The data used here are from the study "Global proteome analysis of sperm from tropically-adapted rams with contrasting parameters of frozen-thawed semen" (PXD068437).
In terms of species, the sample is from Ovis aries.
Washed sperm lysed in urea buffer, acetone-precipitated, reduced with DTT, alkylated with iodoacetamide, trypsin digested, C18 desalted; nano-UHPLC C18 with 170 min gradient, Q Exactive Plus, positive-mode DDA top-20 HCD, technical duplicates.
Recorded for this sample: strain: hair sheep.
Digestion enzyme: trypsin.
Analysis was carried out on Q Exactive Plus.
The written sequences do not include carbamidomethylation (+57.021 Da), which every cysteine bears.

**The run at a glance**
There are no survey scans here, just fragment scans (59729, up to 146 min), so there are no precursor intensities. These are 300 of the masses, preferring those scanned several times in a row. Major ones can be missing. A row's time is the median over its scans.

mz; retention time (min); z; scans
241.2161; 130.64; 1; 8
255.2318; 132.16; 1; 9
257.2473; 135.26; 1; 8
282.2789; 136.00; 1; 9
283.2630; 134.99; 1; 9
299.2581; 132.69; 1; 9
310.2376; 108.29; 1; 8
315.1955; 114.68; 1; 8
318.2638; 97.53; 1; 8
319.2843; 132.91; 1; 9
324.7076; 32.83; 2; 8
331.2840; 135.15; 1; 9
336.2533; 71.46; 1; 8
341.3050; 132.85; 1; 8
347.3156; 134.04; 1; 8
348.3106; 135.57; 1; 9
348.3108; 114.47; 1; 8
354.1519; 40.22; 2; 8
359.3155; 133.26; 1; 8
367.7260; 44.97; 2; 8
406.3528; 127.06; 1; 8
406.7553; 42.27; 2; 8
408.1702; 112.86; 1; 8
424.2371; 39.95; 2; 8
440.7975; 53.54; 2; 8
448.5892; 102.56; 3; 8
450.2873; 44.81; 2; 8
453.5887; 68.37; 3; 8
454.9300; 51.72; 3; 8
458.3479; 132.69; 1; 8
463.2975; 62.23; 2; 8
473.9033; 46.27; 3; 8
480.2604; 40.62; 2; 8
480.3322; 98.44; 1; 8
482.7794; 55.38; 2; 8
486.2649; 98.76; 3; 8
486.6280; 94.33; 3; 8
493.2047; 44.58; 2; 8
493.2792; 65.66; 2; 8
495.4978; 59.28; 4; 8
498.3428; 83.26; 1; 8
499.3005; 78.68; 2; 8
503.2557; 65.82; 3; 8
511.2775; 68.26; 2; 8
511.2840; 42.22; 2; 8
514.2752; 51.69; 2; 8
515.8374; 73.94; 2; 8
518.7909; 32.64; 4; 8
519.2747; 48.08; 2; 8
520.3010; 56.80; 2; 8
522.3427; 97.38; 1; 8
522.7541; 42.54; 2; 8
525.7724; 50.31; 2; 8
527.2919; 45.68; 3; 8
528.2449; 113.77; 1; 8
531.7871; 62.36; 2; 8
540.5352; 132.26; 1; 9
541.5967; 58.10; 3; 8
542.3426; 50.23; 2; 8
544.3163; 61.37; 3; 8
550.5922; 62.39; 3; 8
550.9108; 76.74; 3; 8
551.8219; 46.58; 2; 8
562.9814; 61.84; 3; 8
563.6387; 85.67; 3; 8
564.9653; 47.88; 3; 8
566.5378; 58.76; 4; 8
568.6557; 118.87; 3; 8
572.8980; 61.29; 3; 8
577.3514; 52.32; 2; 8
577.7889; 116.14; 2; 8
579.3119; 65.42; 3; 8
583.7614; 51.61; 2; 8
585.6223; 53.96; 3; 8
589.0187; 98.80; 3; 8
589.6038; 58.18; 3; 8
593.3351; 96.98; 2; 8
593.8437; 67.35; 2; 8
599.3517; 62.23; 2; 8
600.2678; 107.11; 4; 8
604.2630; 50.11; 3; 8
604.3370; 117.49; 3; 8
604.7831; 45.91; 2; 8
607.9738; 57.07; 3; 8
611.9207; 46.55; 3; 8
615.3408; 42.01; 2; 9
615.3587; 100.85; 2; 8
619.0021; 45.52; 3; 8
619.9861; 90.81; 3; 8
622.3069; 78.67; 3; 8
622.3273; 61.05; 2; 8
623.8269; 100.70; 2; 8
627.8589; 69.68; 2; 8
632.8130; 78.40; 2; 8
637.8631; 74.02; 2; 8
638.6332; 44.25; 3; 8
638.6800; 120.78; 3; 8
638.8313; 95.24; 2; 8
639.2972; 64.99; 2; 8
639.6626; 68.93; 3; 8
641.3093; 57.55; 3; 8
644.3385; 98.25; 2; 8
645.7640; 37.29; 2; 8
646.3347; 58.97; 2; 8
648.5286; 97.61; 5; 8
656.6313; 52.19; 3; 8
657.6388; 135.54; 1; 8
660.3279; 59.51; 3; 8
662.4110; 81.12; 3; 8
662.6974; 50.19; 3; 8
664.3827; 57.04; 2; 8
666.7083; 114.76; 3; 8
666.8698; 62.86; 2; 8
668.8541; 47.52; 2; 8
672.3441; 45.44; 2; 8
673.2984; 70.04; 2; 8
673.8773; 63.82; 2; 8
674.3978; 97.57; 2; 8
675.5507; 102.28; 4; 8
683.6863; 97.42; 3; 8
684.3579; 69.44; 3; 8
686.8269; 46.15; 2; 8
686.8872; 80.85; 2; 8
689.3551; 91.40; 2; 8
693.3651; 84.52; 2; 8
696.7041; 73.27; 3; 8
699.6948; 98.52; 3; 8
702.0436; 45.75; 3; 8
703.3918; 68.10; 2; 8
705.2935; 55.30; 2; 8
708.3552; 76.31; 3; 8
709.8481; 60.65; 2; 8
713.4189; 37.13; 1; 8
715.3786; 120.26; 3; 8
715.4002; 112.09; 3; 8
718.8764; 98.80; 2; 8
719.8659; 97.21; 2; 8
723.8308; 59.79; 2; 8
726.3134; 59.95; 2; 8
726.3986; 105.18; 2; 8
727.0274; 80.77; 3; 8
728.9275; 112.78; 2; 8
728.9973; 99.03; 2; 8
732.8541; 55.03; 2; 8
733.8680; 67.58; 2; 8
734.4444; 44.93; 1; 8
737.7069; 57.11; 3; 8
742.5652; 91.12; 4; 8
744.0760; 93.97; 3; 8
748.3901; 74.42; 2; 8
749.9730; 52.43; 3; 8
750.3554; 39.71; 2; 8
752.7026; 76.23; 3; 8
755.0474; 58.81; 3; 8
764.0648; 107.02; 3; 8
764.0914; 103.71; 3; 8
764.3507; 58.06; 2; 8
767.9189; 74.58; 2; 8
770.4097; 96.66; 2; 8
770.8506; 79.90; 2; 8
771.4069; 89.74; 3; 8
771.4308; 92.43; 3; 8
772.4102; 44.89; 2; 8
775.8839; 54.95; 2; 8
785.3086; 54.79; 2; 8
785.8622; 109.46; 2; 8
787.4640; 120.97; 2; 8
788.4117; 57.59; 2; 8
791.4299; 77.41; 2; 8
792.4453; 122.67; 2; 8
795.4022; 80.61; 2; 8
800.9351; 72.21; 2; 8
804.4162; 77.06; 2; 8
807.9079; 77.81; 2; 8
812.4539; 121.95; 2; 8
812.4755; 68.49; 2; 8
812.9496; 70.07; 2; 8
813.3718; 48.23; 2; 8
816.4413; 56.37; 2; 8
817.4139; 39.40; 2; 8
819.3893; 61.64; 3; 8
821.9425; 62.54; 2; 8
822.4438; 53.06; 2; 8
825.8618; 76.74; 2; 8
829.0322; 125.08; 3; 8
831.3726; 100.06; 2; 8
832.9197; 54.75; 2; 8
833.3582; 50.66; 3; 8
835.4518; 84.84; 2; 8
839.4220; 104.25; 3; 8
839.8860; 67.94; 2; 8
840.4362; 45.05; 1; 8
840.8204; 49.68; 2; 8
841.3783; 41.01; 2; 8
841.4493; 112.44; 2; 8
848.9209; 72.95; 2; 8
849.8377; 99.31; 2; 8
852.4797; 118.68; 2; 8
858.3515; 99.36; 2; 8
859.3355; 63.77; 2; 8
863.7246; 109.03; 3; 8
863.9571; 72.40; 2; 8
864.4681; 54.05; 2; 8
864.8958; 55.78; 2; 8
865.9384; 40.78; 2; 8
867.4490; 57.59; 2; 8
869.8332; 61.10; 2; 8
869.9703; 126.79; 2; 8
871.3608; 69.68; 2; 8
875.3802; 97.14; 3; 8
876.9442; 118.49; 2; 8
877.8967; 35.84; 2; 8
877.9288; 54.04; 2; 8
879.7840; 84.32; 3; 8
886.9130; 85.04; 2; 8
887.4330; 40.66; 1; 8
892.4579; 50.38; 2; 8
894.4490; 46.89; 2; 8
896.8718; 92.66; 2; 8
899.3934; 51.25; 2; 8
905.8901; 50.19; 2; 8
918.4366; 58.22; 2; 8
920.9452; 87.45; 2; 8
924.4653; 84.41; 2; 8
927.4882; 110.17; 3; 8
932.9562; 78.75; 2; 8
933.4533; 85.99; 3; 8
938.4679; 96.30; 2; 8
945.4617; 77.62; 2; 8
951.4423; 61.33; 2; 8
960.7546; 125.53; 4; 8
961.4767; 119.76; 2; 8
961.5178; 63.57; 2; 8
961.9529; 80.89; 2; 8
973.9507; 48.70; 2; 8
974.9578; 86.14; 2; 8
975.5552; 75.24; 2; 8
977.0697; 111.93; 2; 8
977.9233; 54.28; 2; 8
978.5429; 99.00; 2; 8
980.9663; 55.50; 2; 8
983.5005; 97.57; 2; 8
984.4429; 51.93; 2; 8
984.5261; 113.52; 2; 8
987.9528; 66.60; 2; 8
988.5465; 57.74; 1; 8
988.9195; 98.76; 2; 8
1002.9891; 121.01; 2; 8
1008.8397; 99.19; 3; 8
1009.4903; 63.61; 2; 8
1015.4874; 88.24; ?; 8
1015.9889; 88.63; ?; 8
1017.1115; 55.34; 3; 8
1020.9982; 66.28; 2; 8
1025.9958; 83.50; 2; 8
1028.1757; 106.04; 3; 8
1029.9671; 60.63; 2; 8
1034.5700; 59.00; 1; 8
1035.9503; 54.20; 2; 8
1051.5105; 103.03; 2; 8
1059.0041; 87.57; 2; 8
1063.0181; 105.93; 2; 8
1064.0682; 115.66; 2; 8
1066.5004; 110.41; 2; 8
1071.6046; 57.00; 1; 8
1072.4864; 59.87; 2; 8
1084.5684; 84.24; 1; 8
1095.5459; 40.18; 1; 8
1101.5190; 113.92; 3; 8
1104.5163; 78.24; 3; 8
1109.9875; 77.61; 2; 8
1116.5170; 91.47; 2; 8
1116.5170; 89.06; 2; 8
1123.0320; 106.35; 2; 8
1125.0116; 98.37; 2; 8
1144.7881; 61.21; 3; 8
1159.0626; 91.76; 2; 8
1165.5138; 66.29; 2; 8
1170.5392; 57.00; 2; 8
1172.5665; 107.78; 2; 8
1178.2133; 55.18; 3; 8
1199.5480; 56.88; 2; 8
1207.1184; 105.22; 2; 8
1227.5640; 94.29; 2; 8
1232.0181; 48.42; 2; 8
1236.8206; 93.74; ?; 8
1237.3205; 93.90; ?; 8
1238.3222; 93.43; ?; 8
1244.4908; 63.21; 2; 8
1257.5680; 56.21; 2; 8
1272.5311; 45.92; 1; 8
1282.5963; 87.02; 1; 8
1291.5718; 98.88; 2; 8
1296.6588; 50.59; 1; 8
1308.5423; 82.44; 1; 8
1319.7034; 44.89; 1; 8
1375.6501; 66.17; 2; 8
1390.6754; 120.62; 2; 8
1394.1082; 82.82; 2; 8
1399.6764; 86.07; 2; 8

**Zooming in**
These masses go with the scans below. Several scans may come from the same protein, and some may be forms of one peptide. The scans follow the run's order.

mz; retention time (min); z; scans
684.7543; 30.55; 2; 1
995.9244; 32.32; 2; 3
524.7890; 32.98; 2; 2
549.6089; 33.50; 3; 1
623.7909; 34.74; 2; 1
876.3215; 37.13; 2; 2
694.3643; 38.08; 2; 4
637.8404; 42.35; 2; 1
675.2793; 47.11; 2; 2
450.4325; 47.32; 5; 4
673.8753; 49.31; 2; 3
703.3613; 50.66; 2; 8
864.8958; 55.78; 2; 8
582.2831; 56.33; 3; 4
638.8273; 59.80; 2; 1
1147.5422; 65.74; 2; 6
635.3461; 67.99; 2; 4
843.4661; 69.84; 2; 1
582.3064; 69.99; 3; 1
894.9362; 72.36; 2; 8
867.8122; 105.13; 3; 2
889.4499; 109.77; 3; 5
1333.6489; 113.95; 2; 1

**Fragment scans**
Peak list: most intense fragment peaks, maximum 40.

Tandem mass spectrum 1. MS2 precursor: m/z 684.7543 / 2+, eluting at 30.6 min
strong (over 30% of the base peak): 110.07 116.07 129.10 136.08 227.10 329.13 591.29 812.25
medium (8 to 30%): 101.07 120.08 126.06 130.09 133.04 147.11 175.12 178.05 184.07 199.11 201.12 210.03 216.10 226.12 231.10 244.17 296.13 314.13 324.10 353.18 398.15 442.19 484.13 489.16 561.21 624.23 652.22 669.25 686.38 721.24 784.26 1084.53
Matched peaks:
| m/z | ion |
|---|---|
| 116.07 | y1 |
| 329.13 | b3 |
| 489.16 | b4 |
| 652.22 | b5 |
| 812.25 | b6 |
| 226.12 | y2-H2O |
| 227.10 | y2-NH3 |
| 314.13 | y3-NH3 |
| 442.19 | y4-H2O |
| 624.23 | a5 |
| 784.26 | a6 |
| 484.13 | int. CCY |
| 101.07 | imm(Q) |
| 133.04 | imm(C(cam)) |
| 136.08 | imm(Y) |
Matches: {"PACCYCPESQP": "near certain"}
Protein: Arylsulfatase A (JEQ12_015285, A0A836D4N7)

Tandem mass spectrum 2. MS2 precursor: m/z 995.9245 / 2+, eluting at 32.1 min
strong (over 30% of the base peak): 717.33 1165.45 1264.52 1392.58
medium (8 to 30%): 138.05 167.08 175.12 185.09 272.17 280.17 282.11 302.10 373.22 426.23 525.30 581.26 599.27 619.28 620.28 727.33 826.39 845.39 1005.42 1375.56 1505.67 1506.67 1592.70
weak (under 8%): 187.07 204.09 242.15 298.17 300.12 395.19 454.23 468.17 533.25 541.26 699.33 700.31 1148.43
Matched peaks:
| m/z | ion |
|---|---|
| 175.12 | y1 |
| 272.17 | y2 |
| 373.22 | y3 |
| 533.25 | y4 |
| 620.28 | y5 |
| 717.33 | y6 |
| 845.39 | y7 |
| 1005.42 | y8 |
| 1165.45 | y9 |
| 1264.52 | y10 |
| 1392.58 | y11 |
| 1505.67 | y12 |
| 1592.70 | y13 |
| 187.07 | b2 |
| 302.10 | b3 |
| 599.27 | b6 |
| 727.33 | b7 |
| 826.39 | b8 |
| 700.31 | y6-NH3 |
| 1148.43 | y9-NH3 |
| 1375.56 | y11-NH3 |
| 468.17 | b5-H2O |
| 581.26 | b6-H2O |
| 699.33 | a7 |
| 167.08 | int. PS-H2O |
| 185.09 | int. PS |
| 242.15 | int. LQ |
| 280.17 | int. PSL-H2O |
| 282.11 | int. DPS-H2O |
| 298.17 | int. PSL |
| 300.12 | int. DPS |
| 426.23 | int. PSLQ |
| 525.30 | int. PSLQV |
| 1506.67 | y12 M+1 |
Matches: {"GEDPSLQVCCQPSCTPR": "near certain"}
Protein: Arylsulfatase A (JEQ12_015285, A0A836D4N7)

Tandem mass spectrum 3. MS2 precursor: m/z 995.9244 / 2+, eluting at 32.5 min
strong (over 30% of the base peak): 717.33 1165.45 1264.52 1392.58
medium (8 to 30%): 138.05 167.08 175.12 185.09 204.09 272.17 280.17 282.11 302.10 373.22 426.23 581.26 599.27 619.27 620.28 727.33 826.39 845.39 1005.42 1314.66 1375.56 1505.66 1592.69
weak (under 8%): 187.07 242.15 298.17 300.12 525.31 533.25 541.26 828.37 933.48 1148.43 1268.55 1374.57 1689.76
Same precursor as scan 2 and at about the same time. The peaks in common include that scan's y6, y7, y8, y9, y10, y11, y12 and y13.
Matched peaks:
| m/z | ion |
|---|---|
| 175.12 | y1 |
| 272.17 | y2 |
| 373.22 | y3 |
| 533.25 | y4 |
| 620.28 | y5 |
| 717.33 | y6 |
| 845.39 | y7 |
| 1005.42 | y8 |
| 1165.45 | y9 |
| 1264.52 | y10 |
| 1392.58 | y11 |
| 1505.66 | y12 |
| 1592.69 | y13 |
| 1689.76 | y14 |
| 187.07 | b2 |
| 302.10 | b3 |
| 599.27 | b6 |
| 727.33 | b7 |
| 826.39 | b8 |
| 828.37 | y7-NH3 |
| 1148.43 | y9-NH3 |
| 1374.57 | y11-H2O |
| 1375.56 | y11-NH3 |
| 581.26 | b6-H2O |
| 167.08 | int. PS-H2O |
| 185.09 | int. PS |
| 242.15 | int. LQ |
| 280.17 | int. PSL-H2O |
| 282.11 | int. DPS-H2O |
| 298.17 | int. PSL |
| 300.12 | int. DPS |
| 426.23 | int. PSLQ |
| 525.31 | int. PSLQV |
Matches: {"GEDPSLQVCCQPSCTPR": "near certain"}
Protein: Arylsulfatase A (JEQ12_015285, A0A836D4N7)

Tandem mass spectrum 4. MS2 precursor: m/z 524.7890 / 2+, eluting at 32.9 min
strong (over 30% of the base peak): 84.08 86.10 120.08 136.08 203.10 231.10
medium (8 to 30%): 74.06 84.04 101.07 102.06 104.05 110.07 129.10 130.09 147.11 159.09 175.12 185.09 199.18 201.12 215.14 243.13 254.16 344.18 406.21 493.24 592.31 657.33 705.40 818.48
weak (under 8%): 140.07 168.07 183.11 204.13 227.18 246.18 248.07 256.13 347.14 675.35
Matched peaks:
| m/z | ion |
|---|---|
| 147.11 | y1 |
| 246.18 | y2 |
| 406.21 | y3 |
| 493.24 | y4 |
| 592.31 | y5 |
| 705.40 | y6 |
| 818.48 | y7 |
| 231.10 | b2 |
| 344.18 | b3 |
| 129.10 | y1-H2O |
| 130.09 | y1-NH3 |
| 74.06 | a1 |
| 203.10 | a2 |
| 199.18 | int. IL-CO |
| 215.14 | int. EI-CO |
| 227.18 | int. IL |
| 243.13 | int. EI |
| 248.07 | int. SC |
| 347.14 | int. VSC |
| 84.04 | imm(E-H2O) |
| 84.08 | imm(K-NH3) |
| 86.10 | imm(L/I) |
| 102.06 | imm(E) |
Matches: {"TEILVSCVK": "near certain"}
Protein: Synaptophysin like 1 (SYPL1, A0AC11ES67)

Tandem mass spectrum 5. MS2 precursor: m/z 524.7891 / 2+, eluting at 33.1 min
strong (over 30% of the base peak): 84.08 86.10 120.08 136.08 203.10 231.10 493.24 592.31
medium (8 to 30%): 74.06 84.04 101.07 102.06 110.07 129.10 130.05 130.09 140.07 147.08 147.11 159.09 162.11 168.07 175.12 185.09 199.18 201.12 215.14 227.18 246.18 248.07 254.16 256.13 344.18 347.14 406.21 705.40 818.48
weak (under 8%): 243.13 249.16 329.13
The same precursor as scan 4 and at about the same time. Shared peaks include scan 4's b3, y1, y2, y3, y4, y5, y6 and y7.
Matched peaks:
| m/z | ion |
|---|---|
| 147.11 | y1 |
| 246.18 | y2 |
| 406.21 | y3 |
| 493.24 | y4 |
| 592.31 | y5 |
| 705.40 | y6 |
| 818.48 | y7 |
| 231.10 | b2 |
| 344.18 | b3 |
| 129.10 | y1-H2O |
| 130.09 | y1-NH3 |
| 74.06 | a1 |
| 203.10 | a2 |
| 199.18 | int. IL-CO |
| 215.14 | int. EI-CO |
| 227.18 | int. IL |
| 243.13 | int. EI |
| 248.07 | int. SC |
| 329.13 | int. VSC-H2O |
| 347.14 | int. VSC |
| 84.04 | imm(E-H2O) |
| 84.08 | imm(K-NH3) |
| 86.10 | imm(L/I) |
| 102.06 | imm(E) |
Matches: {"TEILVSCVK": "near certain"}
Protein: Synaptophysin like 1 (SYPL1, A0AC11ES67)

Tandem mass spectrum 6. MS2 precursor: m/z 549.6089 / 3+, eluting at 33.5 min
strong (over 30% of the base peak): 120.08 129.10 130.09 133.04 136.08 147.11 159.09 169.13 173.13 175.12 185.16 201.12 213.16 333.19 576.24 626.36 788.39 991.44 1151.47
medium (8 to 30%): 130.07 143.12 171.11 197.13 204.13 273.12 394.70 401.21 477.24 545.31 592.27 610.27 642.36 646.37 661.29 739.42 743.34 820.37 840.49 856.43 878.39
Matched peaks:
| m/z | ion |
|---|---|
| 175.12 | y1 |
| 545.31 | y4 |
| 820.37 | y6 |
| 991.44 | y8 |
| 1151.47 | y9 |
| 576.24 | y9(2+) |
| 661.29 | y11(2+) |
| 213.16 | b2 |
| 185.16 | a2 |
| 133.04 | imm(C(cam)) |
Matches: {"LVLGLCGNCDQNKR": "near certain"}
Protein: Zonadhesin (ZAN, A0AC11E957)

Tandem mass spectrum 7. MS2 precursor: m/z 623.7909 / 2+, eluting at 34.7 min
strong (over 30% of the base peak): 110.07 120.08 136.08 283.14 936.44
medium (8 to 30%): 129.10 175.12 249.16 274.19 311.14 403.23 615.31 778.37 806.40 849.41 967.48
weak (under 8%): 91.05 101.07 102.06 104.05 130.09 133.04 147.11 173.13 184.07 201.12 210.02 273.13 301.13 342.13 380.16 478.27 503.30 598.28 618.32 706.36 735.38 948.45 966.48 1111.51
Matched peaks:
| m/z | ion |
|---|---|
| 175.12 | y1 |
| 274.19 | y2 |
| 403.23 | y3 |
| 615.31 | y5 |
| 778.37 | y6 |
| 849.41 | y7 |
| 936.44 | y8 |
| 311.14 | b2 |
| 598.28 | y5-NH3 |
| 380.16 | b3-H2O |
| 283.14 | a2 |
| 342.13 | int. PDE |
| 102.06 | imm(E) |
| 120.08 | imm(F) |
| 136.08 | imm(Y) |
Matches: {"FYSAYPDEVR": "near certain"}
Protein: Arylsulfatase A (JEQ12_015285, A0A836D4N7)

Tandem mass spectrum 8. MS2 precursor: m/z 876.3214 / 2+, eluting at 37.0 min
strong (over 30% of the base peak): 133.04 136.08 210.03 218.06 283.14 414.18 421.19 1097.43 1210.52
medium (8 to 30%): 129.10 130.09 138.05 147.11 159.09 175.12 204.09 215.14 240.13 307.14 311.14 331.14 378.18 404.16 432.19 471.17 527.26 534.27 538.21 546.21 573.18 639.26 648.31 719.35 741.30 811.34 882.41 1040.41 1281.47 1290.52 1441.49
Matched peaks: none
Matches: unassigned

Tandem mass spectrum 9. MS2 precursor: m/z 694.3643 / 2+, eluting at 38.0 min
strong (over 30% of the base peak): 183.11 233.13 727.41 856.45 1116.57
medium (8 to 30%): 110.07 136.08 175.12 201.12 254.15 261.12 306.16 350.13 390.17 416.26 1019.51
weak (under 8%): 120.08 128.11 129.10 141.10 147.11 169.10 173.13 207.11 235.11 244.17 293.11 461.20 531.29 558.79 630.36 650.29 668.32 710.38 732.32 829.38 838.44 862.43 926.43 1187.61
Matched peaks:
| m/z | ion |
|---|---|
| 175.12 | y1 |
| 416.26 | y3 |
| 531.29 | y4 |
| 630.36 | y5 |
| 727.41 | y6 |
| 856.45 | y7 |
| 1019.51 | y8 |
| 1116.57 | y9 |
| 558.79 | y9(2+) |
| 1187.61 | y10 |
| 201.12 | b2 |
| 710.38 | y6-NH3 |
| 838.44 | y7-H2O |
| 183.11 | b2-H2O |
| 254.15 | b3-H2O |
| 173.13 | a2 |
| 244.17 | a3 |
| 141.10 | int. AP-CO |
| 169.10 | int. AP |
| 233.13 | int. PY-CO |
| 261.12 | int. PY |
| 293.11 | int. YE |
| 390.17 | int. PYE |
| 461.20 | int. APYE |
| 136.08 | imm(Y) |
Matches: {"VTAPYEPVDQLR": "near certain"}
Protein: Zonadhesin (ZAN, A0AC11E957)

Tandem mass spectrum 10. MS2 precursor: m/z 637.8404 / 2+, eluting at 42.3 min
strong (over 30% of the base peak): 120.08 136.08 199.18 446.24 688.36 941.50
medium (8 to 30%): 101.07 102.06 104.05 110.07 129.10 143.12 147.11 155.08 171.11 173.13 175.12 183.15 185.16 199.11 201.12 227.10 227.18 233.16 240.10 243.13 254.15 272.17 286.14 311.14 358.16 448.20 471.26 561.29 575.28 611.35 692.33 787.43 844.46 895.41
Matched peaks:
| m/z | ion |
|---|---|
| 175.12 | y1 |
| 446.24 | y4 |
| 575.28 | y5 |
| 688.36 | y6 |
| 787.43 | y7 |
| 941.50 | y9 |
| 471.26 | y9(2+) |
| 171.11 | b2 |
| 143.12 | a2 |
| 155.08 | int. PG |
| 199.11 | int. EP-CO |
| 227.10 | int. EP |
| 243.13 | int. LE |
| 254.15 | int. PGV |
| 102.06 | imm(E) |
| 136.08 | imm(Y) |
Matches: {"GLYPGVLEPSSR": "near certain"}
Protein: Arylsulfatase A (JEQ12_015285, A0A836D4N7)

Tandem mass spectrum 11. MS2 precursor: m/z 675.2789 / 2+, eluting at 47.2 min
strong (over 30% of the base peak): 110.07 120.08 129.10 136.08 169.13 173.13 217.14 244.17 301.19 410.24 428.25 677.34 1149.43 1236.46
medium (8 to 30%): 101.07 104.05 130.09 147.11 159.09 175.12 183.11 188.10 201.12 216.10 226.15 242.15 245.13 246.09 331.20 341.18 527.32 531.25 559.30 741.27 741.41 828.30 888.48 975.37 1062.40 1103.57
Matched peaks: none
Matches: no reliable match

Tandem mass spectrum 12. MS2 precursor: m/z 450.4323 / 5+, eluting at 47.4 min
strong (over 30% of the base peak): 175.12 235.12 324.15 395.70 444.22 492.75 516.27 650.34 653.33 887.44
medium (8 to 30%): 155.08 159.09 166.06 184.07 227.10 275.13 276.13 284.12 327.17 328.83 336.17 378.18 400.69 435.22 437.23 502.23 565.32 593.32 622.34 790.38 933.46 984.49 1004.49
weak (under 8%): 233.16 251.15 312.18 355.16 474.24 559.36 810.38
Matched peaks:
| m/z | ion |
|---|---|
| 175.12 | y1 |
| 312.18 | y2 |
| 516.27 | y4 |
| 653.33 | y5 |
| 327.17 | y5(2+) |
| 790.38 | y6 |
| 395.70 | y6(2+) |
| 887.44 | y7 |
| 444.22 | y7(2+) |
| 984.49 | y8 |
| 492.75 | y8(2+) |
| 328.83 | y8(3+) |
| 324.15 | b2 |
| 437.23 | b3 |
| 593.32 | b5 |
| 650.34 | b6 |
| 933.46 | b9 |
| 1004.49 | b10 |
| 565.32 | a5 |
| 622.34 | a6 |
| 155.08 | int. GP |
| 227.10 | int. PE |
| 235.12 | int. PH |
| 251.15 | int. HL |
| 275.13 | int. HH |
| 276.13 | int. GAF |
| 284.12 | int. GPE |
| 355.16 | int. PEGA |
| 502.23 | int. PEGAF |
| 159.09 | imm(W) |
Matches: {"WHLGVGPEGAFLPPHHGFHR": "near certain"}
Protein: Arylsulfatase A (JEQ12_015285, A0A836D4N7)

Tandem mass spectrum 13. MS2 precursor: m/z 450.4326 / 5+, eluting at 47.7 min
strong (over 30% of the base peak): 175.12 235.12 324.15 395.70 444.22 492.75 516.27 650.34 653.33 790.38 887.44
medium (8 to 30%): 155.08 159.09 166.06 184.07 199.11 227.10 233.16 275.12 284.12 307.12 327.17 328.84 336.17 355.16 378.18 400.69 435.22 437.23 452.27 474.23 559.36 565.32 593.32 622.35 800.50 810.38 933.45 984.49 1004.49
Same precursor as scan 12 and at about the same time. Recurring here: scan 12's y5(2+), y6, y6(2+), y7, y7(2+), y8, y8(2+) and y8(3+).
Matched peaks:
| m/z | ion |
|---|---|
| 175.12 | y1 |
| 516.27 | y4 |
| 653.33 | y5 |
| 327.17 | y5(2+) |
| 790.38 | y6 |
| 395.70 | y6(2+) |
| 887.44 | y7 |
| 444.22 | y7(2+) |
| 984.49 | y8 |
| 492.75 | y8(2+) |
| 328.84 | y8(3+) |
| 324.15 | b2 |
| 437.23 | b3 |
| 593.32 | b5 |
| 650.34 | b6 |
| 933.45 | b9 |
| 1004.49 | b10 |
| 565.32 | a5 |
| 622.35 | a6 |
| 155.08 | int. GP |
| 199.11 | int. PE-CO |
| 227.10 | int. PE |
| 235.12 | int. PH |
| 275.12 | int. HH |
| 284.12 | int. GPE |
| 355.16 | int. PEGA |
| 159.09 | imm(W) |
Matches: {"WHLGVGPEGAFLPPHHGFHR": "near certain"}
Protein: Arylsulfatase A (JEQ12_015285, A0A836D4N7)

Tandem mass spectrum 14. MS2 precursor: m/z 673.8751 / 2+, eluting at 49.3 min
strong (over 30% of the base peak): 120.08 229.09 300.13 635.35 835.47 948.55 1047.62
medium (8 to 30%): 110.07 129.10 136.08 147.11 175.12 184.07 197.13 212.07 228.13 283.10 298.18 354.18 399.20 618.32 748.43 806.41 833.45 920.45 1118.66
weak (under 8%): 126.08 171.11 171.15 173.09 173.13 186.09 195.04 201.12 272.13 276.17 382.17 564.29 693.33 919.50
Matched peaks:
| m/z | ion |
|---|---|
| 175.12 | y1 |
| 635.35 | y5 |
| 748.43 | y6 |
| 835.47 | y7 |
| 948.55 | y8 |
| 1047.62 | y9 |
| 1118.66 | y10 |
| 229.09 | b2 |
| 300.13 | b3 |
| 399.20 | b4 |
| 618.32 | y5-NH3 |
| 212.07 | b2-NH3 |
| 283.10 | b3-NH3 |
| 382.17 | b4-NH3 |
| 272.13 | a3 |
| 171.11 | int. AV |
| 173.13 | int. IS-CO |
| 186.09 | int. NA |
| 197.13 | int. PV |
| 201.12 | int. IS |
| 298.18 | int. SLP |
| 136.08 | imm(Y) |
Matches: {"NNAVISLPVTYR": "near certain"}
Protein: Zonadhesin (ZAN, A0AC11E957)

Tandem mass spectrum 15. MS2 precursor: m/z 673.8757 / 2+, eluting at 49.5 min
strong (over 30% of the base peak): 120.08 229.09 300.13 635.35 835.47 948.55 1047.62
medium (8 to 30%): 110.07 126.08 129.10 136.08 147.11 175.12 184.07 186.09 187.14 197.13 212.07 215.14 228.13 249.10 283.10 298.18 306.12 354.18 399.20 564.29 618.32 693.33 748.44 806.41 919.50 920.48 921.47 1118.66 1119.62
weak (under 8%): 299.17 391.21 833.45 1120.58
Same precursor as scan 14 and at about the same time. The peaks in common include that scan's b4, y1, y5, y6, y7, y8, y9 and y10.
Matched peaks:
| m/z | ion |
|---|---|
| 175.12 | y1 |
| 635.35 | y5 |
| 748.44 | y6 |
| 835.47 | y7 |
| 948.55 | y8 |
| 1047.62 | y9 |
| 1118.66 | y10 |
| 229.09 | b2 |
| 300.13 | b3 |
| 399.20 | b4 |
| 618.32 | y5-NH3 |
| 212.07 | b2-NH3 |
| 283.10 | b3-NH3 |
| 186.09 | int. NA |
| 197.13 | int. PV |
| 298.18 | int. SLP |
| 136.08 | imm(Y) |
Matches: {"NNAVISLPVTYR": "near certain"}
Protein: Zonadhesin (ZAN, A0AC11E957)

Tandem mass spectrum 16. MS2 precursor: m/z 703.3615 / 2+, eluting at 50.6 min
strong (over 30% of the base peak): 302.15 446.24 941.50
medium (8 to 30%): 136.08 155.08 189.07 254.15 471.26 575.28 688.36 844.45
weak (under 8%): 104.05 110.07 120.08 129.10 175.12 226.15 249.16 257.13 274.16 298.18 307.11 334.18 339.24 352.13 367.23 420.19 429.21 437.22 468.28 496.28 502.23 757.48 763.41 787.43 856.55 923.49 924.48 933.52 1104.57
Compared with scan 10, the neutral mass is about 131.04 Da heavier. The peaks in common include scan 10's y1, y4, y5, y6, y7, y9 and y9(2+). Shifted by that mass: that scan's b2 to 302.15 (b3 here).
Matched peaks:
| m/z | ion |
|---|---|
| 175.12 | y1 |
| 446.24 | y4 |
| 575.28 | y5 |
| 688.36 | y6 |
| 787.43 | y7 |
| 844.45 | y8 |
| 941.50 | y9 |
| 471.26 | y9(2+) |
| 1104.57 | y10 |
| 189.07 | b2 |
| 302.15 | b3 |
| 429.21 | y4-NH3 |
| 923.49 | y9-H2O |
| 924.48 | y9-NH3 |
| 274.16 | a3 |
| 155.08 | int. PG |
| 254.15 | int. PGV |
| 334.18 | int. GLY |
| 367.23 | int. PGVL |
| 496.28 | int. PGVLE |
| 104.05 | imm(M) |
| 136.08 | imm(Y) |
Matches: {"MGLYPGVLEPSSR": "near certain"}
Protein: Arylsulfatase A (JEQ12_015285, A0A836D4N7)

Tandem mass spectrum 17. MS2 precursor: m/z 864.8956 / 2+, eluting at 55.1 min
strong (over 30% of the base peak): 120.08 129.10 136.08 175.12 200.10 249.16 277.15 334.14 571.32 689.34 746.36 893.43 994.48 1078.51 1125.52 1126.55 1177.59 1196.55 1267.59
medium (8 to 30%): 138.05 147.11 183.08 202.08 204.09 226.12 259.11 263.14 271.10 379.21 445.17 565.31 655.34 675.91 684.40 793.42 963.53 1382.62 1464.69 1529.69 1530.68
Matched peaks:
| m/z | ion |
|---|---|
| 175.12 | y1 |
| 689.34 | y6 |
| 746.36 | y7 |
| 893.43 | y8 |
| 994.48 | y9 |
| 1125.52 | y10 |
| 1196.55 | y11 |
| 1267.59 | y12 |
| 1382.62 | y13 |
| 1529.69 | y14 |
| 200.10 | b2 |
| 183.08 | b2-NH3 |
| 445.17 | b4-NH3 |
| 334.14 | int. FDA |
| 120.08 | imm(F) |
Matches: {"AQFDAAMTFGPSQMAR": "near certain"}
Protein: Arylsulfatase A (JEQ12_015285, A0A836D4N7)

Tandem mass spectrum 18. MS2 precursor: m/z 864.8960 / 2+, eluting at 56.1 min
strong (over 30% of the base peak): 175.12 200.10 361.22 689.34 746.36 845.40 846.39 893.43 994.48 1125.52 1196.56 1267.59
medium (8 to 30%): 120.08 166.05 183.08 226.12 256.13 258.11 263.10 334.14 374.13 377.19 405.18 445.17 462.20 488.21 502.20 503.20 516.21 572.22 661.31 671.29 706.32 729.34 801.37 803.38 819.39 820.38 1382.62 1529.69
Same precursor as scan 17. Recurring here: that scan's y7, y8, y9, y10, y11, y12, y13 and y14.
Matched peaks:
| m/z | ion |
|---|---|
| 175.12 | y1 |
| 377.19 | y3 |
| 689.34 | y6 |
| 746.36 | y7 |
| 893.43 | y8 |
| 994.48 | y9 |
| 1125.52 | y10 |
| 1196.56 | y11 |
| 1267.59 | y12 |
| 1382.62 | y13 |
| 1529.69 | y14 |
| 200.10 | b2 |
| 462.20 | b4 |
| 729.34 | y7-NH3 |
| 820.38 | y15-H2O(2+) |
| 183.08 | b2-NH3 |
| 445.17 | b4-NH3 |
| 516.21 | b5-NH3 |
| 258.11 | int. DAA |
| 263.10 | int. FD |
| 334.14 | int. FDA |
| 405.18 | int. FDAA |
| 120.08 | imm(F) |
Matches: {"AQFDAAMTFGPSQMAR": "near certain"}
Protein: Arylsulfatase A (JEQ12_015285, A0A836D4N7)

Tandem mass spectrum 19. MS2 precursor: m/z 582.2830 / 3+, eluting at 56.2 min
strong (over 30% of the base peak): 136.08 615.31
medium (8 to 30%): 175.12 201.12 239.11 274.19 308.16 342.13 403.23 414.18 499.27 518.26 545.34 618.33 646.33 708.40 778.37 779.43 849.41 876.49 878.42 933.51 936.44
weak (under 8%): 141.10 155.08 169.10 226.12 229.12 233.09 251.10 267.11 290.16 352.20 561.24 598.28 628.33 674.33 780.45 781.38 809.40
Relative to scan 7, the neutral mass is about 498.26 Da heavier. Shared peaks include that scan's y1, y2, y3, y5, y6, y7 and y8. Shifted by that mass: that scan's b2 to 809.40 (b6 here).
Matched peaks:
| m/z | ion |
|---|---|
| 175.12 | y1 |
| 274.19 | y2 |
| 403.23 | y3 |
| 518.26 | y4 |
| 615.31 | y5 |
| 308.16 | y5(2+) |
| 778.37 | y6 |
| 849.41 | y7 |
| 936.44 | y8 |
| 239.11 | b2 |
| 352.20 | b3 |
| 499.27 | b4 |
| 646.33 | b5 |
| 809.40 | b6 |
| 598.28 | y5-NH3 |
| 628.33 | b5-H2O |
| 878.42 | b7-H2O |
| 201.12 | int. EV-CO |
| 229.12 | int. EV |
| 233.09 | int. YS-H2O |
| 251.10 | int. YS |
| 342.13 | int. PDE |
| 136.08 | imm(Y) |
Matches: {"HTLFFYSAYPDEVR": "near certain"}
Protein: Arylsulfatase A (JEQ12_015285, A0A836D4N7)

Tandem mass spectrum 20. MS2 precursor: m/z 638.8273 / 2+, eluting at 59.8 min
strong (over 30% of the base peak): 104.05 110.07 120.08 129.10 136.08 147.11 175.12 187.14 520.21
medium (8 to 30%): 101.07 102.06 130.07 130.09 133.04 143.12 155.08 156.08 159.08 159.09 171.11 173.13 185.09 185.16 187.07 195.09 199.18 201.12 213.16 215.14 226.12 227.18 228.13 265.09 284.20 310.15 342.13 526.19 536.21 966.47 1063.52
Matched peaks: none
Matches: unknown

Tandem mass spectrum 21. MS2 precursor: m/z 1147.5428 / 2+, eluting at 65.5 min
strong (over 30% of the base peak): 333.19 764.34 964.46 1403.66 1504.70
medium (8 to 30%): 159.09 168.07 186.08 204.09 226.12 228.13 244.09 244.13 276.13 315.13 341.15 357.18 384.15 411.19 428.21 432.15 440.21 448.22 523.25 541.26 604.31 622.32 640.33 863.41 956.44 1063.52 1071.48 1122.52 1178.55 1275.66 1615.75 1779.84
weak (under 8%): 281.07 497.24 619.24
Matched peaks:
| m/z | ion |
|---|---|
| 333.19 | y2 |
| 448.22 | y3 |
| 604.31 | y5 |
| 764.34 | y6 |
| 863.41 | y7 |
| 964.46 | y8 |
| 1063.52 | y9 |
| 1178.55 | y10 |
| 1403.66 | y12 |
| 1504.70 | y13 |
| 1779.84 | y15 |
| 228.13 | b2 |
| 357.18 | b3 |
| 428.21 | b4 |
| 1615.75 | y14-NH3 |
| 411.19 | b4-NH3 |
| 497.24 | b5-H2O |
| 226.12 | int. PQ |
| 244.09 | int. NE |
| 276.13 | int. FQ |
| 315.13 | int. NEA |
| 341.15 | int. PQD |
| 432.15 | int. CGVD |
| 440.21 | int. PQDV |
| 541.26 | int. PQDVT |
| 640.33 | int. PQDVTV |
| 159.09 | imm(W) |
Matches: {"LNEASFQTPQDVTVCGVDWK": "near certain"}
Protein: Synaptophysin like 1 (SYPL1, A0AC11ES67)

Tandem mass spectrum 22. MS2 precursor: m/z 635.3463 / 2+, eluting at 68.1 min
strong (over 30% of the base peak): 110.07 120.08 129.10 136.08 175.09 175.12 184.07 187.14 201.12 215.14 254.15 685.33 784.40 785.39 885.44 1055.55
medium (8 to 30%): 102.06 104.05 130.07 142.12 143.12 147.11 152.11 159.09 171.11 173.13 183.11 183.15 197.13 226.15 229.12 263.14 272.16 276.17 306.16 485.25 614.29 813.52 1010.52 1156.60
Matched peaks:
| m/z | ion |
|---|---|
| 175.12 | y1 |
| 485.25 | y3 |
| 614.29 | y4 |
| 685.33 | y5 |
| 784.40 | y6 |
| 885.44 | y7 |
| 1055.55 | y9 |
| 1156.60 | y10 |
| 215.14 | b2 |
| 272.16 | b3 |
| 197.13 | b2-H2O |
| 254.15 | b3-H2O |
| 187.14 | a2 |
| 143.12 | int. GL-CO |
| 171.11 | int. GL |
| 173.13 | int. TV-CO |
| 183.11 | int. TV-H2O |
| 201.12 | int. TV |
| 102.06 | imm(E) |
| 120.08 | imm(F) |
| 136.08 | imm(Y) |
Matches: {"LTGLTVAEYFR": "near certain"}
Protein: ATP synthase subunit beta (JEQ12_014590, A0A836AL76)

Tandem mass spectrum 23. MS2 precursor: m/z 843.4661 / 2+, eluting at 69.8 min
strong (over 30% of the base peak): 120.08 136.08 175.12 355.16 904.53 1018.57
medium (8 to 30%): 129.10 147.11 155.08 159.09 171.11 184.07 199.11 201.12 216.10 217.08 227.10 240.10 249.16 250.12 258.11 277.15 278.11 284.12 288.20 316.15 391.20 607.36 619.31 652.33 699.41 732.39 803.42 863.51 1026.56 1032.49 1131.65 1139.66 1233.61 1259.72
Matched peaks:
| m/z | ion |
|---|---|
| 175.12 | y1 |
| 288.20 | y2 |
| 607.36 | y5 |
| 904.53 | y8 |
| 1018.57 | y9 |
| 1131.65 | y10 |
| 1259.72 | y11 |
| 201.12 | b2 |
| 355.16 | int. PEQ |
| 136.08 | imm(Y) |
Matches: {"LSPEQLNPSIYVGLR": "near certain"}
Protein: Transcobalamin 2 (TCN2, A0AC11BVA8)

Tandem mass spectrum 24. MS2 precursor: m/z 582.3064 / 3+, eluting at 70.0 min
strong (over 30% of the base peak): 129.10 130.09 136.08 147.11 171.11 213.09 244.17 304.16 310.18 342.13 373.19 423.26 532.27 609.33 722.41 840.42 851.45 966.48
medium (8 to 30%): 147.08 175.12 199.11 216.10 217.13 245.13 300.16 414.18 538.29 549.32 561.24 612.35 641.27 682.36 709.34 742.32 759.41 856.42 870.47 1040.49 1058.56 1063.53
Matched peaks:
| m/z | ion |
|---|---|
| 147.11 | y1 |
| 612.35 | y6 |
| 759.41 | y7 |
| 1058.56 | y10 |
| 216.10 | b2 |
| 129.10 | y1-H2O |
| 130.09 | y1-NH3 |
Matches: {"SQPFQVAEVFTGHLGK": "very likely"}
Protein: ATP synthase subunit beta (JEQ12_014590, A0A836AL76)

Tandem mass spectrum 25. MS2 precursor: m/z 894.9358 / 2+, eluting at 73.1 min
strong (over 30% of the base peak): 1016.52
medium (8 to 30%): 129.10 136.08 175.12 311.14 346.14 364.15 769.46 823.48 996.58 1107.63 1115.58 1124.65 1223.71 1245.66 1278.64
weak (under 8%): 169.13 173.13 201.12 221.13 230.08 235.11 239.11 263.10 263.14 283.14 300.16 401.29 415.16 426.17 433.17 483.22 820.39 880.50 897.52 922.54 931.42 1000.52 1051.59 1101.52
Matched peaks:
| m/z | ion |
|---|---|
| 175.12 | y1 |
| 820.39 | y7 |
| 1016.52 | y9 |
| 1115.58 | y10 |
| 1278.64 | y11 |
| 364.15 | b3 |
| 346.14 | b3-H2O |
| 221.13 | a2 |
| 173.13 | int. SL-CO |
| 201.12 | int. SL |
| 235.11 | int. DF-CO |
| 263.10 | int. DF |
| 263.14 | int. YV |
| 283.14 | int. FY-CO |
| 311.14 | int. FY |
| 426.17 | int. DFY |
| 136.08 | imm(Y) |
Matches: {"FTDFYVPVSLCTPSR": "very likely"}
Protein: Arylsulfatase A (JEQ12_015285, A0A836D4N7)
Probably mixed in: ESFSLVQVQPGVDIIR, charge 2, m/z 893.99; its peaks: y3 401.29, y7 769.46, y8 897.52, y9 996.58, y10 1124.65, y11 1223.71

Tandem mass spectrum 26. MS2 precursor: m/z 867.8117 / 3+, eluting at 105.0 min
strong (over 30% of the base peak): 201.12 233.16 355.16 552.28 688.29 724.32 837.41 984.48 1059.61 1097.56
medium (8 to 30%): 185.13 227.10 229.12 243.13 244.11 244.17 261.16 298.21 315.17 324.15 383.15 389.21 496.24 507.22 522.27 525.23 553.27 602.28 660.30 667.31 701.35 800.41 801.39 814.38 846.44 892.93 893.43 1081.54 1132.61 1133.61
Matched peaks:
| m/z | ion |
|---|---|
| 1059.61 | y9 |
| 185.13 | b2 |
| 298.21 | b3 |
Matches: {"ALLEPAPETPPQAQVPEFIDVVLK": "toss-up"}
Protein: Transcobalamin 2 (TCN2, A0AC11BVA8), if the peptide is right
Probably mixed in: LFEYGGFPPESNYLFLGDYVDR, charge 3, m/z 866.74; its peaks: b2 261.16, y3 389.21, y4 552.28, b4 553.27, b6 667.31, y6 724.32, b7 814.38, y7 837.41, y8 984.48, y9 1097.56

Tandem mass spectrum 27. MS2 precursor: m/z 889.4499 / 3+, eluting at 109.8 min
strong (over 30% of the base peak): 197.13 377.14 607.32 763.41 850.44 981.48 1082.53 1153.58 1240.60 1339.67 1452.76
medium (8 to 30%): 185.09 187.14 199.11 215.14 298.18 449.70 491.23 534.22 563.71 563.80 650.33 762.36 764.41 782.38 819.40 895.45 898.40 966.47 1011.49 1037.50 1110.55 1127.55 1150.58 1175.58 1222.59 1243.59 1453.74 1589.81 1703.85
Matched peaks:
| m/z | ion |
|---|---|
| 762.36 | y6 |
| 819.40 | y7 |
| 966.47 | y8 |
| 1037.50 | y9 |
| 1150.58 | y10 |
| 377.14 | b3 |
| 1589.81 | y14-NH3 |
Matches: {"NDFMLPNGAVTQNLLAFGNSWEVK isolated at M+1": "likely", "NDFMLPN(+0.98)GAVTQNLLAFGNSWEVK": "long shot"}
The extra dalton could be deamidation or an isotope peak.
Protein: Zonadhesin (ZAN, A0AC11E957)

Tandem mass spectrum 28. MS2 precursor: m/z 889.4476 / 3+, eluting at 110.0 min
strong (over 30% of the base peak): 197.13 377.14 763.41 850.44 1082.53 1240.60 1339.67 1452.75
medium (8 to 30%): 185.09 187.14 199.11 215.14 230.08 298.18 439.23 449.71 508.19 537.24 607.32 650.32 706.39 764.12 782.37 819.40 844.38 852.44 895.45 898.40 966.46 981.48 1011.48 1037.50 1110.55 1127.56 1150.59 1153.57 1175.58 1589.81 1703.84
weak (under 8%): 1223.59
Matched peaks:
| m/z | ion |
|---|---|
| 819.40 | y7 |
| 966.46 | y8 |
| 1037.50 | y9 |
| 1150.59 | y10 |
| 230.08 | b2 |
| 377.14 | b3 |
| 508.19 | b4 |
Matches: {"NDFMLPNGAVTQNLLAFGNSWEVK isolated at M+1": "likely", "NDFMLPN(+0.98)GAVTQNLLAFGNSWEVK": "long shot"}
The extra dalton could be deamidation or an isotope peak.
Protein: Zonadhesin (ZAN, A0AC11E957)

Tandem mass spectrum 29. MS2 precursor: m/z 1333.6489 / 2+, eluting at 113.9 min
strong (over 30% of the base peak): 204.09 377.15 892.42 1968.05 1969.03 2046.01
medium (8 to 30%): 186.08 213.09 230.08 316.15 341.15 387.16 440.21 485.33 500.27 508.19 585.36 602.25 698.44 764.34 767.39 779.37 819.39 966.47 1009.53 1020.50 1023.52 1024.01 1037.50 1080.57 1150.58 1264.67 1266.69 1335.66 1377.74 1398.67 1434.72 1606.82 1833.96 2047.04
Matched peaks:
| m/z | ion |
|---|---|
| 819.39 | y7 |
| 966.47 | y8 |
| 1037.50 | y9 |
| 1150.58 | y10 |
| 1377.74 | y12 |
| 1606.82 | y14 |
| 1833.96 | y17 |
| 2046.01 | y19 |
| 1023.52 | y19(2+) |
| 230.08 | b2 |
| 377.15 | b3 |
| 508.19 | b4 |
| 1020.50 | y9-NH3 |
| 341.15 | int. PN(+0.98)GA |
| 440.21 | int. PN(+0.98)GAV |
Matches: {"NDFMLPN(+0.98)GAVTQNLLAFGNSWEVK": "very likely"}
Protein: Zonadhesin (ZAN, A0AC11E957)

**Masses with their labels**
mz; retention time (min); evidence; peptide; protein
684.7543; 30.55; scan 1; PACCYCPESQP; Arylsulfatase A (A0A836D4N7)
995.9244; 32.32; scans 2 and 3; GEDPSLQVCCQPSCTPR; Arylsulfatase A (A0A836D4N7)
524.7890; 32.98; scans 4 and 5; TEILVSCVK; SYPL1
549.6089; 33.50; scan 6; LVLGLCGNCDQNKR; ZAN
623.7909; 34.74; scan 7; FYSAYPDEVR; Arylsulfatase A (A0A836D4N7)
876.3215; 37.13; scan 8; unlabelled; -
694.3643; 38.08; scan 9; VTAPYEPVDQLR; ZAN
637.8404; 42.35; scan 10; GLYPGVLEPSSR; Arylsulfatase A (A0A836D4N7)
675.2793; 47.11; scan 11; unlabelled; -
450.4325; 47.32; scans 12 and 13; WHLGVGPEGAFLPPHHGFHR; Arylsulfatase A (A0A836D4N7)
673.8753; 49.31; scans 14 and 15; NNAVISLPVTYR; ZAN
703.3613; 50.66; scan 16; MGLYPGVLEPSSR; Arylsulfatase A (A0A836D4N7)
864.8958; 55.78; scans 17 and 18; AQFDAAMTFGPSQMAR; Arylsulfatase A (A0A836D4N7)
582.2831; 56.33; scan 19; HTLFFYSAYPDEVR; Arylsulfatase A (A0A836D4N7)
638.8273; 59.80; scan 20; unlabelled; -
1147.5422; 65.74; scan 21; LNEASFQTPQDVTVCGVDWK; SYPL1
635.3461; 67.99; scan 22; LTGLTVAEYFR; ATP synthase subunit beta (A0A836AL76)
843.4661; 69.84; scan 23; LSPEQLNPSIYVGLR; TCN2
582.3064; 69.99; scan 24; SQPFQVAEVFTGHLGK; ATP synthase subunit beta (A0A836AL76)
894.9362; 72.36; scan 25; FTDFYVPVSLCTPSR; Arylsulfatase A (A0A836D4N7)
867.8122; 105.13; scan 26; ALLEPAPETPPQAQVPEFIDVVLK (uncertain); TCN2, if the peptide is right
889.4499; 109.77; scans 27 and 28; NDFMLPNGAVTQNLLAFGNSWEVK isolated at M+1 (uncertain); ZAN
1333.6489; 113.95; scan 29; NDFMLPN(+0.98)GAVTQNLLAFGNSWEVK; ZAN

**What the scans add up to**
- Scans 1, 2, 3, 7, 10, 12, 13, 16, 17, 18, 19 and 25: 9 peptides of Arylsulfatase A (JEQ12_015285, A0A836D4N7). These scans cover residues 59-73, 85-97, 124-143, 371-384 and 464-507 of its 507 residues.
- Scans 4, 5 and 21: 2 peptides of Synaptophysin like 1 (SYPL1, A0AC11ES67). These scans cover residues 99-107 and 124-143 of its 297 residues.
- Scans 6, 9, 14, 15, 27, 28 and 29: 4 peptides of Zonadhesin (ZAN, A0AC11E957). These scans cover residues 2504-2515, 2539-2550 and 2552-2589 of its 2929 residues.
- Scans 22 and 24: 2 peptides of ATP synthase subunit beta (JEQ12_014590, A0A836AL76). These scans cover residues 297-307 and 478-493 of its 541 residues.